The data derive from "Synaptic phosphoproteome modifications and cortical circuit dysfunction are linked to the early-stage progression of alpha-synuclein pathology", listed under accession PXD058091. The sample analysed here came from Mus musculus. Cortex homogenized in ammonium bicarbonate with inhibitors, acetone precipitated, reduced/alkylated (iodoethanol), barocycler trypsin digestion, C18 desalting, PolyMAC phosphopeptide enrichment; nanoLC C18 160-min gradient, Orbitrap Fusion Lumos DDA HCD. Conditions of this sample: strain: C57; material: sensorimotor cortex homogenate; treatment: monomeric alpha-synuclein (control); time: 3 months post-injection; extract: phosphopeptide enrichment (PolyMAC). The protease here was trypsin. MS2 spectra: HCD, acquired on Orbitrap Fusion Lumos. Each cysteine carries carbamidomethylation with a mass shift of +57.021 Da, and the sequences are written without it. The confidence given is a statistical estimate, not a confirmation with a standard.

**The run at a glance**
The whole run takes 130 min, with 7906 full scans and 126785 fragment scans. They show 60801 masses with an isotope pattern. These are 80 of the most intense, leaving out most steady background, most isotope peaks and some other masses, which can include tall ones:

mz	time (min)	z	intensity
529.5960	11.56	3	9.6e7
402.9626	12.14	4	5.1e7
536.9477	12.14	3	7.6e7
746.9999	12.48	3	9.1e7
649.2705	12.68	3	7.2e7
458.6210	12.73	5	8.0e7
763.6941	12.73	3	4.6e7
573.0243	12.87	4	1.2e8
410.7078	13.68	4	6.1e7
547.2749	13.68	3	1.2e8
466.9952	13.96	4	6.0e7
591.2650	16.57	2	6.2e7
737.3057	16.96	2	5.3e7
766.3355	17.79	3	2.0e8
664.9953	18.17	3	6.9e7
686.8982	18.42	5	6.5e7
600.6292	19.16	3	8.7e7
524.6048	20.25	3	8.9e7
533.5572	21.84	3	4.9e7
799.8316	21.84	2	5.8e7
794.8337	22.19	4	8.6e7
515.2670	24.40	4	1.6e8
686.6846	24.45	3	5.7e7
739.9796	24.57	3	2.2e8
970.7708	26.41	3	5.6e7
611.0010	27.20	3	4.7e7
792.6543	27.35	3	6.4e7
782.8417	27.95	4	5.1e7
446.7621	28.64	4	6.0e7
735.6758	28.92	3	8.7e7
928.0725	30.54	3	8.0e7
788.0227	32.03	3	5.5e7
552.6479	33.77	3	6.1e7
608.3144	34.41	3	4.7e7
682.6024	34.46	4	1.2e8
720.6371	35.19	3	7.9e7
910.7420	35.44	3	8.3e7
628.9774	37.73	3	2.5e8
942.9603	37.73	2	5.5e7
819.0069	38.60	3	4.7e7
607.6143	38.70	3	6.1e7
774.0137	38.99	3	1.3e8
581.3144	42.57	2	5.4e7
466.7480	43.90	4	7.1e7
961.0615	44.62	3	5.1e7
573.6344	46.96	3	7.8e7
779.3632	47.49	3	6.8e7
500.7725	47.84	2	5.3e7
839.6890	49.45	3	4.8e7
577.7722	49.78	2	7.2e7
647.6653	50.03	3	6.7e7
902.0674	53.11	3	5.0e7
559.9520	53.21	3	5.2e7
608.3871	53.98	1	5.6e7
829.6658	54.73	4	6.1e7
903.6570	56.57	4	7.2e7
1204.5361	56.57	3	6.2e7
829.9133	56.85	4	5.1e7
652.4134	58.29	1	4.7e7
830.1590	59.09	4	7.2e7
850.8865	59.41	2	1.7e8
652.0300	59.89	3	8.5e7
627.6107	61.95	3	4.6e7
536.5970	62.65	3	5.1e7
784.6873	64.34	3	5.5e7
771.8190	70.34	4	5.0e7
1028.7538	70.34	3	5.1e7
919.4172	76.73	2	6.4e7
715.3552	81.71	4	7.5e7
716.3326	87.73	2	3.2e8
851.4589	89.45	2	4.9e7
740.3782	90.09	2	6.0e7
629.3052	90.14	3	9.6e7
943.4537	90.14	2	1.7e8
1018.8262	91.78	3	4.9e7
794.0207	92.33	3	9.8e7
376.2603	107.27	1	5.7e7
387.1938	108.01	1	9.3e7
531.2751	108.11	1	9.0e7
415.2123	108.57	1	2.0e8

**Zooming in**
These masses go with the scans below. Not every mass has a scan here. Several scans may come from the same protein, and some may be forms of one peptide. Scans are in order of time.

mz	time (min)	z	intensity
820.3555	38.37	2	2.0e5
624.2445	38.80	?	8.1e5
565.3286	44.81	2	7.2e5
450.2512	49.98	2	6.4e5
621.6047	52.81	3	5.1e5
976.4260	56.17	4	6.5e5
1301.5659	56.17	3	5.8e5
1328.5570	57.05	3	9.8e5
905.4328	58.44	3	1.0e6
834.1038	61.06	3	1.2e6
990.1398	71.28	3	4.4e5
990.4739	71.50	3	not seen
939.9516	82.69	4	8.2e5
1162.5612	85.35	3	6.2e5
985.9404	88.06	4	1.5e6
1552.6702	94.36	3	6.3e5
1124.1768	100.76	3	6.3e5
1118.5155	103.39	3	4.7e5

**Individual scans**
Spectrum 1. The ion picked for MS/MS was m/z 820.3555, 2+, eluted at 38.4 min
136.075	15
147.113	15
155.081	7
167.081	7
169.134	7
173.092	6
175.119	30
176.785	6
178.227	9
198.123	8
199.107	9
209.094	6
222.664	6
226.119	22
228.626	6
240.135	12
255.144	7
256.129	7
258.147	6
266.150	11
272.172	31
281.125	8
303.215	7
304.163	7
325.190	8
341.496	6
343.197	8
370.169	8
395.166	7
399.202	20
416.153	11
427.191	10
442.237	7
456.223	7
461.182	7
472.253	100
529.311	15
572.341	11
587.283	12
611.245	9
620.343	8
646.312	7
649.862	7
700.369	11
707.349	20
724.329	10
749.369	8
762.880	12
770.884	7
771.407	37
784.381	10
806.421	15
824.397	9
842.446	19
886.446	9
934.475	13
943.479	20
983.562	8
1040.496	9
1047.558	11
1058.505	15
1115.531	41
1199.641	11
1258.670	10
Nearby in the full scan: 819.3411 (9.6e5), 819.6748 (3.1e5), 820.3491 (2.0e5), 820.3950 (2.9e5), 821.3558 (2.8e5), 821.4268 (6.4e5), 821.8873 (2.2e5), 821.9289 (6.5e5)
Peaks accounted for: y1 +R = 175.119 | y2 +E = 304.163 | y4 +PA = 472.253 | y5 +D = 587.283 | y6 +L = 700.369 | y8 +SV = 886.446 | y9 +G = 943.479 | y10 +N(deam) = 1058.505 | y11 +G = 1115.531 | y10-18 = 1040.496 | b6-98 = 427.191
Candidates, best first:
  S(ph)GGGSVGN(deam)GSVLDPAER (prob. 85%)
Protein: Isoform PLEC-0,1C of Plectin (Plec, Q9QXS1-6)

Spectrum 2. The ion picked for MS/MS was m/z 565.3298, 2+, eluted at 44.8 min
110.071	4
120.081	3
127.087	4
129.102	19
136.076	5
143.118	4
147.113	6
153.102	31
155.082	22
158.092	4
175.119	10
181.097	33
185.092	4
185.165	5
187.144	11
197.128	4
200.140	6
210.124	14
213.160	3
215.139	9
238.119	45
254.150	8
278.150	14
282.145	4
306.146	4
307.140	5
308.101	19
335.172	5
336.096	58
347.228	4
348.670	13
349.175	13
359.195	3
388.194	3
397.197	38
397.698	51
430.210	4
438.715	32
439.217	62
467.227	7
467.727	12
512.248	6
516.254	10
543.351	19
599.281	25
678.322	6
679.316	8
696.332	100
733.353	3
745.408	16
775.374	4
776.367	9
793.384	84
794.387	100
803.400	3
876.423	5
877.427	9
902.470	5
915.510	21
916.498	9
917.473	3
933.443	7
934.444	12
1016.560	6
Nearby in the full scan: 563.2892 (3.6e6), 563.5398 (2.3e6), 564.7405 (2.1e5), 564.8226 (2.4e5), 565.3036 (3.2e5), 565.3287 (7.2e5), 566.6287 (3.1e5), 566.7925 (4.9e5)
Peaks accounted for: y1 +K = 147.113 | y3 +TV = 347.228 | y5 +PV = 543.351 | y7 +SD = 745.408 | y9 +GI = 915.510 | y10 +T = 1016.560 | b2 +LT = 215.139 | y1-18 = 129.102 | b2-18 = 197.128 | b3-18 = 254.150 | a2 = 187.144
Candidates, best first:
  LTGISDPVTVK (prob. 90%)
Protein: Noelin (Olfm1, O88998)

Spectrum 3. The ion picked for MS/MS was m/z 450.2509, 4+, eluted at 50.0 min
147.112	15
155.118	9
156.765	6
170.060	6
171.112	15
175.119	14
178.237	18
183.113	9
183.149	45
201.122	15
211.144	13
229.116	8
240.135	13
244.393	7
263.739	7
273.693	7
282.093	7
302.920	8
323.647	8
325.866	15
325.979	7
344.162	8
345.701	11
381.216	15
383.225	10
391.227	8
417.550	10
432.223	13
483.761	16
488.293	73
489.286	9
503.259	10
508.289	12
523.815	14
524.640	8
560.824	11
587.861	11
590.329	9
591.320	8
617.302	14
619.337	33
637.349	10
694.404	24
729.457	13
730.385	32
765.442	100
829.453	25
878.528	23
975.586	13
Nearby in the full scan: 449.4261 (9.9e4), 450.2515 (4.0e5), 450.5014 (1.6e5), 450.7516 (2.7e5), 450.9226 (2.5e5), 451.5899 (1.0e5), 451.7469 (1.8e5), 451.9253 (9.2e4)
Peaks accounted for: y1 +K = 147.112 | y3 +PF = 391.227 | y4^3 +R = 183.113 | y5 +F = 694.404 | y6 +A = 765.442 | y6^2 = 383.225 | y7 +I = 878.528 | y8 +P = 975.586 | y8^2 = 488.293 | y8^3 = 325.866 | y9^2 +A = 523.815 | y10^2 +K = 587.861
Candidates, best first:
  KS(ph)SIQKAPIAFRPFK (prob. 60%)
  KSS(ph)IQKAPIAFRPFK (prob. 40%)
Localization is not certain.
Protein: Adenylate cyclase type 9 (Adcy9, P51830)
Probably mixed in: LGITHVLNAAEGR (3+), giving b2 = 171.112 | y1 = 175.119 | y4 = 432.223 | y5 = 503.259 | y6 = 617.302 | y7 = 730.385 | y8 = 829.453

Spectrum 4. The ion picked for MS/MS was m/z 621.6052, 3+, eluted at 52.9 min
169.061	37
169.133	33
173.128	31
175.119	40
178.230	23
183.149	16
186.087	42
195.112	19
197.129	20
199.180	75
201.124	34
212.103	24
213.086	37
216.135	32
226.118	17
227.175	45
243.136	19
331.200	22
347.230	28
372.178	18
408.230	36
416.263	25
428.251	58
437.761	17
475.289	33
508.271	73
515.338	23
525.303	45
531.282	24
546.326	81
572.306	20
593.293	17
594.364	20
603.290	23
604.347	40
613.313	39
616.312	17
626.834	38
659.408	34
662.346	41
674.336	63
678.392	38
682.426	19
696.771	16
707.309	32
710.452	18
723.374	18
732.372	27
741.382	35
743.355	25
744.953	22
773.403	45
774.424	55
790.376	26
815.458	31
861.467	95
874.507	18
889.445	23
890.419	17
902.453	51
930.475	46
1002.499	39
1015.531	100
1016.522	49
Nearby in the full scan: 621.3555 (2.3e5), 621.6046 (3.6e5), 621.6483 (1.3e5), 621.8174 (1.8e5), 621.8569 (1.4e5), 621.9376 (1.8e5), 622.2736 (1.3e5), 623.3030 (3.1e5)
Peaks accounted for: y3 +TVK = 347.230 | y4 +Q = 475.289 | y5 +A = 546.326 | y6 +L = 659.408 | y7 +D = 774.424 | y8 +S = 861.467 | b2 +GQ = 186.087 | y16-98^2 = 790.376 | b2-17 = 169.061
Candidates, best first:
  GQGTAS(ph)PGS(ph)VSDLAQTVK (prob. 70%)
  GQGT(ph)AS(ph)PGSVSDLAQTVK (prob. 10%)
Localization is not certain.
Protein: Adenylate cyclase type 9 (Adcy9, P51830)
Probably mixed in: LILEVHQFSR (2+), giving y1 = 175.119 | b2 = 227.175 | y5 = 674.336 | y6 = 773.403 | y7 = 902.453 | y8 = 1015.531

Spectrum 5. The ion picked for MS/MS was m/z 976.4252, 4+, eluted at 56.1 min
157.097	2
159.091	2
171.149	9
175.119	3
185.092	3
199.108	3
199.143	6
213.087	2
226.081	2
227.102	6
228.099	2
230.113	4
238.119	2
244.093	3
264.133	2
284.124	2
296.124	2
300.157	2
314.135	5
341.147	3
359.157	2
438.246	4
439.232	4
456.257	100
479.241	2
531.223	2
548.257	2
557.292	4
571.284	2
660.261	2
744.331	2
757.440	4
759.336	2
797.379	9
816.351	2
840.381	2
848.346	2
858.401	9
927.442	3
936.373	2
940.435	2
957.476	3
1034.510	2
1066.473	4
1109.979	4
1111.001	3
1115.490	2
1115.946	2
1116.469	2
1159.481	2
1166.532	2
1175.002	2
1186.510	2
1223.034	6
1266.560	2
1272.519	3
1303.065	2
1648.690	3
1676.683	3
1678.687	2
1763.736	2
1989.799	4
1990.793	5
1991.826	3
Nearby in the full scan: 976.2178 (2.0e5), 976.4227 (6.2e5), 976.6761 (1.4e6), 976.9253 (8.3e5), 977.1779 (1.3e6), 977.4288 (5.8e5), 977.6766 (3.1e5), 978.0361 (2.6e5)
Peaks accounted for: y1 +R = 175.119 | y4 +PPS = 456.257 | y5 +D = 571.284 | y7 +PE = 797.379 | y22^3 = 848.346 | b2 +VV = 199.143 | b5 +ETQ = 557.292 | b7 +WD = 858.401 | b8 +V = 957.476 | y4-18 = 438.246 | y4-17 = 439.232 | y19-98^2 = 1066.473 | y20-98^2 = 1109.979 | y22-98^2 = 1223.034 | y23-98^2 = 1266.560 | b7-18 = 840.381 | b8-17 = 940.435 | b32-18^2 = 1763.736 | a2 = 171.149 | int SP-28 = 157.097 | int SP = 185.092 | int PE-28 = 199.108 | int DP = 213.087 | int PE = 227.102 | int TQ = 230.113 | int SPE-18 = 296.124 | int SPE = 314.135 | int ETQ-18 = 341.147 | int ETQ = 359.157 | int TQWD = 531.223 | Imm-W = 159.091
Candidates, best first:
  VVETQWDVSSAASPESPEECARPEEPAS(ph)PEDPPSR (prob. 85%)
Protein: Kelch repeat and BTB domain-containing protein 11 (Kbtbd11, Q8BNW9)

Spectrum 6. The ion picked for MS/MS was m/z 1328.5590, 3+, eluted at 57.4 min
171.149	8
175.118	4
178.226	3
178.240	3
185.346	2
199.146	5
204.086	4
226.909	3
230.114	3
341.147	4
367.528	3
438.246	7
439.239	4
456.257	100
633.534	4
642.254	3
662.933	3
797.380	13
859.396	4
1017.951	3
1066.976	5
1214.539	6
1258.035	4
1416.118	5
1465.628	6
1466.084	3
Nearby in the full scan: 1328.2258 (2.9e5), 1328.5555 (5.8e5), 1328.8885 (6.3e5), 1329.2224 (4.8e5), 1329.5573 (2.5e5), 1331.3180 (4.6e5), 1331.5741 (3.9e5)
Peaks accounted for: y1 +R = 175.118 | y4 +PPS = 456.257 | y7 +PED = 797.380 | b2 +VV = 199.146 | y4-18 = 438.246 | y18-98^2 = 1017.951 | b26-18^2 = 1465.628 | b26-17^2 = 1466.084 | a2 = 171.149 | int TQ = 230.114
Candidates, best first:
  VVETQWDVSSAAS(ph)PESPEECARPEEPAS(ph)PEDPPSR picked at isotope +1 (prob. 20%)
  VVETQWDVSSAASPES(ph)PEECARPEEPAS(ph)PEDPPSR picked at isotope +1 (prob. 10%)
  VVET(ph)QWDVSSAASPESPEECARPEEPAS(ph)PEDPPSR picked at isotope +1 (prob. 5%)
  VVETQWDVS(ph)SAASPESPEECARPEEPAS(ph)PEDPPSR picked at isotope +1 (prob. 5%)
Localization is not certain.
Protein: Kelch repeat and BTB domain-containing protein 11 (Kbtbd11, Q8BNW9), if the peptide is right

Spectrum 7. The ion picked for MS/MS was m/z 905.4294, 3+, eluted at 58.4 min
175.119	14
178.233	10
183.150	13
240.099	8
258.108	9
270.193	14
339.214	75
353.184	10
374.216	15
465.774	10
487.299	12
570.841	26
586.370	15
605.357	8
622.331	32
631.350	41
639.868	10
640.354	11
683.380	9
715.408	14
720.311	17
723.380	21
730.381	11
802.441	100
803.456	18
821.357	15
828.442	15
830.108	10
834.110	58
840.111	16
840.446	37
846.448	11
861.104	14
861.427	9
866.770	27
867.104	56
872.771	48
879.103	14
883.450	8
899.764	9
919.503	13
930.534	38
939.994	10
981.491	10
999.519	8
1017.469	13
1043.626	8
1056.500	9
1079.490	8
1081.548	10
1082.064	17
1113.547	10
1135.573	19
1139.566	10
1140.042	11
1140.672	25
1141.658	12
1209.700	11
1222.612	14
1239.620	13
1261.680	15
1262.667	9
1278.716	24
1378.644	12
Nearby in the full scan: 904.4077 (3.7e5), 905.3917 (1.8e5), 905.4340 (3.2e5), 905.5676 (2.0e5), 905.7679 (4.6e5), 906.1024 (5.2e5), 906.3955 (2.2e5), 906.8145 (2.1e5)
Peaks accounted for: y1 +R = 175.119 | y3 +AQ = 374.216 | y4 +L = 487.299 | y5 +V = 586.370 | y6 +E = 715.408 | y7 +S = 802.441 | y8 +K = 930.534 | y8^2 = 465.774 | y9 +L = 1043.626 | y10 +P = 1140.672 | y10^2 = 570.841 | y21^2 = 1139.566 | b2 +RI = 270.193 | b6 = 720.311 | b7 +T = 821.357 | b9 +PV = 1017.469 | y11-98 = 1209.700 | y11-98^2 = 605.357 | b3-98 = 339.214 | b6-98 = 622.331 | b7-98 = 723.380 | b9-98 = 919.503 | b11-98 = 1135.573 | b12-98 = 1222.612 | p-98^3 = 872.771 | p-17^3 = 899.764
Candidates, best first:
  RIS(ph)PADTPVSESSS(ph)PLKSEVLAQR (prob. 95%)
Protein: T-box brain protein 1 (Tbr1, Q64336)

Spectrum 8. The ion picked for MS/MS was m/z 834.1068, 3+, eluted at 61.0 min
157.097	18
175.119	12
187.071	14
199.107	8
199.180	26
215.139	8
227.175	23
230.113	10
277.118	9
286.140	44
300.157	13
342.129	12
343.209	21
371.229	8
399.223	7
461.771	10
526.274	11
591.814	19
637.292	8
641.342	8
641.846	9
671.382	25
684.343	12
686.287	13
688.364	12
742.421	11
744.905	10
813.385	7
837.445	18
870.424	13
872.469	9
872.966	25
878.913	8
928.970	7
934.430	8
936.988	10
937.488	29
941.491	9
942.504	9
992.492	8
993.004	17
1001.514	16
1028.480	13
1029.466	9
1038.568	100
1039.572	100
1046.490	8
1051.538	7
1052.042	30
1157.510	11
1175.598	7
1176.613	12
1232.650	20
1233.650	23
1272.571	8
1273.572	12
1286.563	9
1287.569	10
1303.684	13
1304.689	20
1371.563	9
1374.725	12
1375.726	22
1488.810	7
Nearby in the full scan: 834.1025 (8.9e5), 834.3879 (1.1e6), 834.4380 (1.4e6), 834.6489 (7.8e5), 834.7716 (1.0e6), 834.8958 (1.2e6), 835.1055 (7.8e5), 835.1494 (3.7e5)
Peaks accounted for: y1 +R = 175.119 | y6 = 671.382 | y7 +A = 742.421 | y10 +PAQ = 1038.568 | y12 +GH = 1232.650 | y13 +A = 1303.684 | y14 +A = 1374.725 | y18^2 = 872.469 | y19^2 +E = 936.988 | y21^2 +TQ = 1051.538 | b2 +VG = 157.097 | b3 +E = 286.140 | b4 +L = 399.223 | a4 = 371.229 | int GEL = 300.157 | y10 iso1 = 1039.572 | y12 iso1 = 1233.650 | y13 iso1 = 1304.689
Candidates, best first:
  VGELTQEANALAAGHPAQAPAINTR (prob. 99%)
Protein: Spectrin beta chain (Sptbn2, Q68FG2)

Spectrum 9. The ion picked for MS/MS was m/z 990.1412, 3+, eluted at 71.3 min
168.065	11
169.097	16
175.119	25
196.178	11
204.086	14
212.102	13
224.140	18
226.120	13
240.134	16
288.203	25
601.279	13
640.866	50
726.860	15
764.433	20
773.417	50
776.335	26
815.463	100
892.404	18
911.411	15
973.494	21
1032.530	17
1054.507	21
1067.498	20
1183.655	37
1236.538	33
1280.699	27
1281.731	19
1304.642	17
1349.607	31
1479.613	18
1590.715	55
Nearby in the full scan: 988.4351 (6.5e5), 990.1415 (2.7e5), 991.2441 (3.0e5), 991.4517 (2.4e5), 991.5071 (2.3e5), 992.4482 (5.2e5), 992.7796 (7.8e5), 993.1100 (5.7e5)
Peaks accounted for: y8 = 815.463 | y12 = 1183.655 | y13^2 +P = 640.866 | b7 = 776.335 | b13 = 1236.538 | b14 +L = 1349.607 | b17-98 = 1590.715 | int PA = 169.097
Candidates, best first:
  DQGFRGDGGSTTGLSAT(ph)PPASLPGSLTNVK (prob. 30%)
  DQGFRGDGGSTTGLS(ph)ATPPASLPGSLTNVK (prob. 25%)
Localization is not certain.
Protein: Serine/threonine-protein kinase B-raf (Braf, P28028), if the peptide is right

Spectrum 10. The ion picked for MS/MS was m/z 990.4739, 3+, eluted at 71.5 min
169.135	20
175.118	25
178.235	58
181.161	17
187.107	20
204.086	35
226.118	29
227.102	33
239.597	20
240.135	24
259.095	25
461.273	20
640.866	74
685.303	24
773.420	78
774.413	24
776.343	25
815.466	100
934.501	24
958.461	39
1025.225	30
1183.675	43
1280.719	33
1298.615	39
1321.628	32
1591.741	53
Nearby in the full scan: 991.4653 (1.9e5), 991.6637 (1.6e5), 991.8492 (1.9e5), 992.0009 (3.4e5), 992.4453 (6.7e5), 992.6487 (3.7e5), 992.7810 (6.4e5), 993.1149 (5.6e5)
Peaks accounted for: y4 = 461.273 | y8 = 815.466 | y12 = 1183.675 | y13 +P = 1280.719 | y13^2 = 640.866 | b7 = 776.343
Candidates, best first:
  DQGFRGDGGSTTGLSAT(ph)PPASLPGSLTNVK picked at isotope +1 (prob. 15%)
  DQGFRGDGGSTTGLS(ph)ATPPASLPGSLTNVK picked at isotope +1 (prob. 15%)
  DQGFRGDGGS(ph)TTGLSATPPASLPGSLTNVK picked at isotope +1 (prob. 15%)
  DQGFRGDGGSTT(ph)GLSATPPASLPGSLTNVK picked at isotope +1 (prob. 5%)
Localization is not certain.
Protein: Serine/threonine-protein kinase B-raf (Braf, P28028), if the peptide is right

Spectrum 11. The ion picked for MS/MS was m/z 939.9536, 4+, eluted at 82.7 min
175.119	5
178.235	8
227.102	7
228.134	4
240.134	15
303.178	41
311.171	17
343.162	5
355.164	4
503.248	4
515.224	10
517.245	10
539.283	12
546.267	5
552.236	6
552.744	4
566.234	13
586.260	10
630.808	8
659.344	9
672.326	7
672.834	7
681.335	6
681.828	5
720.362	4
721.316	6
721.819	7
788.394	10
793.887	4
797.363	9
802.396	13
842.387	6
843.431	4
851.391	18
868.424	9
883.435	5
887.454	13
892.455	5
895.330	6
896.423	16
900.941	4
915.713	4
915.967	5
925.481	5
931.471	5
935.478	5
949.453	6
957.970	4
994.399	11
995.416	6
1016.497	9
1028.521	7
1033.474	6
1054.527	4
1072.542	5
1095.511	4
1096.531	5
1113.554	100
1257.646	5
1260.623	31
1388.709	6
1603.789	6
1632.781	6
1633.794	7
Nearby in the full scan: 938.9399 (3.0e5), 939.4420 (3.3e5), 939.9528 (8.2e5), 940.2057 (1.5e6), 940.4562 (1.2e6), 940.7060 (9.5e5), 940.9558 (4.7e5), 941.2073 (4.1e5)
Peaks accounted for: y1 +R = 175.119 | y2 +Q = 303.178 | y4 +QD = 546.267 | y5 +L = 659.344 | y6 +E = 788.394 | y7 +V = 887.454 | y8 +E = 1016.497 | y9 +P = 1113.554 | y10 +F = 1260.623 | y10^2 = 630.808 | y11 +K = 1388.709 | y13 +DE = 1632.781 | y17^2 = 1028.521 | b8 = 895.330 | b9 +V = 994.399 | b10^2 +H = 566.234 | b15^2 = 851.391 | b17^2 +PV = 949.453 | b27^3 = 1033.474 | y9-17 = 1096.531 | b5-98 = 515.224 | b6-98 = 586.260 | b8-98 = 797.363 | b9-98 = 896.423 | b10-98^2 = 517.245 | b13-98^2 = 681.335 | b13-18^2 = 721.316 | b13-17^2 = 721.819 | b15-98 = 1603.789 | b15-98^2 = 802.396 | b15-18^2 = 842.387 | int EP = 227.102 | int IN = 228.134 | int PNV = 311.171 | int NID = 343.162 | int PVNID = 539.283 | y13 iso1 = 1633.794
Candidates, best first:
  DRSSS(ph)APNVHINTIEPVNIDEKFPEVELQDQR (prob. 35%)
  DRSS(ph)SAPNVHINTIEPVNIDEKFPEVELQDQR (prob. 35%)
  DRS(ph)SSAPNVHINTIEPVNIDEKFPEVELQDQR (prob. 25%)
Localization is not certain.
Protein: a variant or close relative of Serine/threonine-protein kinase B-raf (Braf, P28028)

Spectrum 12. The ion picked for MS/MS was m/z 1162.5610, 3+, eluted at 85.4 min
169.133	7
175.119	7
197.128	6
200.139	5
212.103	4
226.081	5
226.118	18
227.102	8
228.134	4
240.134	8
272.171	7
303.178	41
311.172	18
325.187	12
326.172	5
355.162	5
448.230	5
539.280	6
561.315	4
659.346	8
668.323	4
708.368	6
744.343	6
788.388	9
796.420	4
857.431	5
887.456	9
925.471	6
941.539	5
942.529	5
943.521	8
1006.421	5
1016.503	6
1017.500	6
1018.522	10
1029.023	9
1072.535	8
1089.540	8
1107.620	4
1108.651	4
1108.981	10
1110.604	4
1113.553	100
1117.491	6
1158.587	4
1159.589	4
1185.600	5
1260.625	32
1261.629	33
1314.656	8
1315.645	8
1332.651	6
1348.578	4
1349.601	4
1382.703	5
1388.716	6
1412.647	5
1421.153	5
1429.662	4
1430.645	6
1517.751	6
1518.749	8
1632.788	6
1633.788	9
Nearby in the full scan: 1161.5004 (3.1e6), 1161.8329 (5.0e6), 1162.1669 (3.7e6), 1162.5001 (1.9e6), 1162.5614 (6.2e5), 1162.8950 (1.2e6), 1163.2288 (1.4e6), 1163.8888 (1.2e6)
Peaks accounted for: y1 +R = 175.119 | y2 +Q = 303.178 | y5 +LQD = 659.346 | y6 +E = 788.388 | y7 +V = 887.456 | y8 +E = 1016.503 | y9 +P = 1113.553 | y10 +F = 1260.625 | y11 +K = 1388.716 | y12 +E = 1517.751 | y13 +D = 1632.788 | b13 = 1430.645 | b13-98 = 1332.651 | int PV-28 = 169.133 | int PV = 197.128 | int IN-28 = 200.139 | int PN = 212.103 | int EP = 227.102 | int IN = 228.134 | int PNV = 311.172 | int EPV = 326.172 | int PNVH = 448.230 | int PVNID = 539.280 | int PNVHI = 561.315 | int PVNIDE = 668.323 | y8 iso1 = 1017.500 | y10 iso1 = 1261.629 | y12 iso1 = 1518.749 | y13 iso1 = 1633.788
Candidates, best first:
  S(ph)SSAPNVHINTIEPVNIDEKFPEVELQDQR (prob. 45%)
  SSS(ph)APNVHINTIEPVNIDEKFPEVELQDQR (prob. 20%)
  SS(ph)SAPNVHINTIEPVNIDEKFPEVELQDQR (prob. 15%)
  SSSAPNVHINT(ph)IEPVNIDEKFPEVELQDQR (prob. 10%)
Localization is not certain.
Protein: a variant or close relative of Serine/threonine-protein kinase B-raf (Braf, P28028)

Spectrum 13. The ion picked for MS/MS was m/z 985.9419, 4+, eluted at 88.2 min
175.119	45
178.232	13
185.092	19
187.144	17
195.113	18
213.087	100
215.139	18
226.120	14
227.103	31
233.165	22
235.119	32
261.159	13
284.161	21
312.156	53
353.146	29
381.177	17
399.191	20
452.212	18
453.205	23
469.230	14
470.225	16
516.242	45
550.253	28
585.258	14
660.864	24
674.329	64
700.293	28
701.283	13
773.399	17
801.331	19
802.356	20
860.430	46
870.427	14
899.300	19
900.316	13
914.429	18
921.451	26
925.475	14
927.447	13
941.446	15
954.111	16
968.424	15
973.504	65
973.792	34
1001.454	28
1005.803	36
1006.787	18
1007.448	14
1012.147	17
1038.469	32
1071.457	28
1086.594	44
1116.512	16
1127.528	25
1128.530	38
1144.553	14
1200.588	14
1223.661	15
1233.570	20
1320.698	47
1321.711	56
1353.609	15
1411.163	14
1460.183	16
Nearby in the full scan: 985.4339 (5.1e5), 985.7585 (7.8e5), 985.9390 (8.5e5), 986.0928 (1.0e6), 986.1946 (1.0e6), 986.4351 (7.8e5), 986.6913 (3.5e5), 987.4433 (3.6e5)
Peaks accounted for: y1 +R = 175.119 | y5 = 674.329 | y6 +V = 773.399 | y7 +S = 860.430 | y8 +L = 973.504 | y9 +L = 1086.594 | y10 +H = 1223.661 | y11 +P = 1320.698 | y11^2 = 660.864 | b2 +FL = 261.159 | a2 = 233.165 | int SVP = 284.161 | int PDV = 312.156 | int PPPEE = 550.253 | y11 iso1 = 1321.711
Candidates, best first:
  FLPDVS(ph)APPPEEPHSDS(ph)EGAGSGAQPHLLSVPELCR picked at isotope +1 (prob. 25%)
  FLPDVS(ph)APPPEEPHS(ph)DSEGAGSGAQPHLLSVPELCR picked at isotope +1 (prob. 20%)
  FLPDVS(ph)APPPEEPHSDSEGAGS(ph)GAQPHLLSVPELCR picked at isotope +1 (prob. 20%)
  FLPDVSAPPPEEPHS(ph)DS(ph)EGAGSGAQPHLLSVPELCR picked at isotope +1 (prob. 10%)
Localization is not certain.
Protein: Reticulophagy regulator 2 (Retreg2, Q6NS82), if the peptide is right

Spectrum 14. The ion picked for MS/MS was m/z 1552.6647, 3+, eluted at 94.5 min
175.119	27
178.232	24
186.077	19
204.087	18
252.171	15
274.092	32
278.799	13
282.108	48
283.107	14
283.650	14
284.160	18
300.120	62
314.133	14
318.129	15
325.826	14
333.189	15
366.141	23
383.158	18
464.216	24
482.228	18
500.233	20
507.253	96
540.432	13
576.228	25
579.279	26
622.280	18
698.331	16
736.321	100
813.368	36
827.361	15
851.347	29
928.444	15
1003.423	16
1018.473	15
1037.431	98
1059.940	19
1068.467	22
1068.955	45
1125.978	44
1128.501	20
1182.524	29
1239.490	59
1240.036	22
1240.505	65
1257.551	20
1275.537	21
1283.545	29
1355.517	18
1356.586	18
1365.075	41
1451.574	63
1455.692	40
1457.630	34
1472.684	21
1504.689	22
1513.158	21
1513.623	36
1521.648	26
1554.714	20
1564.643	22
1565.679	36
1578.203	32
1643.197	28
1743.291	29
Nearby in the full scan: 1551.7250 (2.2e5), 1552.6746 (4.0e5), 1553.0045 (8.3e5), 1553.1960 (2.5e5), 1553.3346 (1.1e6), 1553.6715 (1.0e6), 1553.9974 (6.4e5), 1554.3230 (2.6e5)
Peaks accounted for: y1 +R = 175.119 | y3 +SA = 333.189 | y5 +SS = 507.253 | y6 +D = 622.280 | y7 +N = 736.321 | y8 +D = 851.347 | y9 +W = 1037.431 | y11 +SD = 1239.490 | y13 +PD = 1451.574 | y14 +L = 1564.643 | y18^2 = 1068.467 | b3 +(ac)-SST = 318.129 | y18-17^2 = 1059.940 | b3-18 = 300.120 | b5-98 = 500.233 | b7-98 = 698.331 | b8-98 = 813.368 | b28-17^2 = 1643.197 | int PTD = 314.133 | int PTDFD = 576.228
Candidates, best first:
  (ac)-SSTLS(ph)PTDFDSLEIQGQYSDINNRWDLPDSDWDNDSSSAR (prob. 80%)
Protein: Spectrin beta chain (Sptbn2, Q68FG2), if the peptide is right

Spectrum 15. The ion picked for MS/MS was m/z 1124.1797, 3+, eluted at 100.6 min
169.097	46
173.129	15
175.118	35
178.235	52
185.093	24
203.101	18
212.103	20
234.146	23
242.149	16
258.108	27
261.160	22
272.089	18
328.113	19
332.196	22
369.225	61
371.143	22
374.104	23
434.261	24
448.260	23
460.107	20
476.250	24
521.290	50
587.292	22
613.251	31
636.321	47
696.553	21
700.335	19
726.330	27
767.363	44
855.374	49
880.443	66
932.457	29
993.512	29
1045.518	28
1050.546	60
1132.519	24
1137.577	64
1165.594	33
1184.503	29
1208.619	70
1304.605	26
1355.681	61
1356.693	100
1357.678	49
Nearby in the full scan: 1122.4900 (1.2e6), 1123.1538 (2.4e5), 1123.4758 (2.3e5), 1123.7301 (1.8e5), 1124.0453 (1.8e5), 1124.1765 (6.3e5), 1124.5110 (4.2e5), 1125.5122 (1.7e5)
Peaks accounted for: y2 +SK = 234.146 | y4 +SI = 434.261 | y5 +S = 521.290 | y6 +D = 636.321 | y7 +M = 767.363 | y8 +I = 880.443 | y9 +I = 993.512 | y10 +G = 1050.546 | y11 +S = 1137.577 | y12 +A = 1208.619 | y13 +F = 1355.681 | b2 +TT = 203.101 | b2-18 = 185.093 | int AIF = 332.196 | y13 iso1 = 1356.693
Candidates, best first:
  TTTS(ph)EELEDM(ox)LESGNPAIFASGIIMDSSISK picked at isotope +1 (prob. 30%)
  TTT(ph)SEELEDM(ox)LESGNPAIFASGIIMDSSISK picked at isotope +1 (prob. 20%)
  T(ph)TTSEELEDM(ox)LESGNPAIFASGIIMDSSISK picked at isotope +1 (prob. 15%)
  TTTSEELEDM(ox)LES(ph)GNPAIFASGIIMDSSISK picked at isotope +1 (prob. 15%)
Localization is not certain.
Protein: Syntaxin-1A (Stx1a, O35526), if the peptide is right

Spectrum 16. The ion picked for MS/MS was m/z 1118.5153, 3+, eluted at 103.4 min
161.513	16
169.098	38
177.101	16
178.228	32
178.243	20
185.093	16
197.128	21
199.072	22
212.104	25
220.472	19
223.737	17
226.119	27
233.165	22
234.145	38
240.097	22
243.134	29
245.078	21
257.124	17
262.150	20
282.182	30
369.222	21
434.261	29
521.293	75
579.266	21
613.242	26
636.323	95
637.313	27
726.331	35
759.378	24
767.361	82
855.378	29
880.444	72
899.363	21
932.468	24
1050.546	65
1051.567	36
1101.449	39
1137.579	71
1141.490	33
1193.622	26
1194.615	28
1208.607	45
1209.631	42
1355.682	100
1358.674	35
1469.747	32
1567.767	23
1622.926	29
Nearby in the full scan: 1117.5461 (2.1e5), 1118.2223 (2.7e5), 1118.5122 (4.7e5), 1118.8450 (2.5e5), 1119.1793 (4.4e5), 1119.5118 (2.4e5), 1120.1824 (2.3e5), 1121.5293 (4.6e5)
Peaks accounted for: y2 +SK = 234.145 | y4 +SI = 434.261 | y5 +S = 521.293 | y6 +D = 636.323 | y7 +M = 767.361 | y8 +I = 880.444 | y10 +GI = 1050.546 | y11 +S = 1137.579 | y12 +A = 1208.607 | y13 +F = 1355.682 | b2-98 = 185.093 | int PA = 169.098 | int NP = 212.104 | int EL = 243.134 | int ED = 245.078 | int PAI = 282.182
Candidates, best first:
  TT(ph)TSEELEDMLESGNPAIFASGIIMDSSISK (prob. 25%)
  TTTS(ph)EELEDMLESGNPAIFASGIIMDSSISK (prob. 25%)
  T(ph)TTSEELEDMLESGNPAIFASGIIMDSSISK (prob. 20%)
  TTT(ph)SEELEDMLESGNPAIFASGIIMDSSISK (prob. 10%)
Localization is not certain.
Protein: Syntaxin-1A (Stx1a, O35526), if the peptide is right

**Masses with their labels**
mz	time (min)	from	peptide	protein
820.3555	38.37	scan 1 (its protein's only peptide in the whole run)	S(ph)GGGSVGN(deam)GSVLDPAER	Plec (rests on one peptide)
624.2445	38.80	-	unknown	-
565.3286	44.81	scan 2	LTGISDPVTVK	Olfm1
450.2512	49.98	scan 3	KS(ph)SIQKAPIAFRPFK (site uncertain)	Adcy9
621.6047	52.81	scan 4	GQGTAS(ph)PGS(ph)VSDLAQTVK (site uncertain)	Adcy9
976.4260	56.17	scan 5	VVETQWDVSSAASPESPEECARPEEPAS(ph)PEDPPSR	Kbtbd11
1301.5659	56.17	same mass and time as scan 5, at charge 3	VVETQWDVSSAASPESPEECARPEEPAS(ph)PEDPPSR	Kbtbd11
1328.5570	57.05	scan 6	VVETQWDVSSAAS(ph)PESPEECARPEEPAS(ph)PEDPPSR picked at isotope +1 (only a guess)	Kbtbd11, if the peptide is right
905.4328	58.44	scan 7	RIS(ph)PADTPVSESSS(ph)PLKSEVLAQR	Tbr1
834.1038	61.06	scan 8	VGELTQEANALAAGHPAQAPAINTR	Sptbn2
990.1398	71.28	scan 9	DQGFRGDGGSTTGLSAT(ph)PPASLPGSLTNVK (only a guess)	Braf, if the peptide is right
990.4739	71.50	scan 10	DQGFRGDGGSTTGLSAT(ph)PPASLPGSLTNVK picked at isotope +1 (only a guess)	Braf, if the peptide is right
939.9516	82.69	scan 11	DRSSS(ph)APNVHINTIEPVNIDEKFPEVELQDQR (site uncertain)	a variant or close relative of Braf
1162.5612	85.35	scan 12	S(ph)SSAPNVHINTIEPVNIDEKFPEVELQDQR (site uncertain)	a variant or close relative of Braf
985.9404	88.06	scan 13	FLPDVS(ph)APPPEEPHSDS(ph)EGAGSGAQPHLLSVPELCR picked at isotope +1 (only a guess)	Retreg2, if the peptide is right
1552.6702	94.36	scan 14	(ac)-SSTLS(ph)PTDFDSLEIQGQYSDINNRWDLPDSDWDNDSSSAR (uncertain)	Sptbn2, if the peptide is right
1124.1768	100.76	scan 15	TTTS(ph)EELEDM(ox)LESGNPAIFASGIIMDSSISK picked at isotope +1 (only a guess)	Stx1a, if the peptide is right
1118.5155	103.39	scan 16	TT(ph)TSEELEDMLESGNPAIFASGIIMDSSISK (only a guess)	Stx1a, if the peptide is right

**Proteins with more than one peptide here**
- Scans 3 and 4: 2 peptides of Adenylate cyclase type 9 (Adcy9, P51830). These scans cover residues 372-386 and 605-622 of its 1353 residues.
- Scans 11 and 12: 2 peptides of Serine/threonine-protein kinase B-raf (Braf, P28028) or of its close relatives. Scans 9 and 10 may belong here too.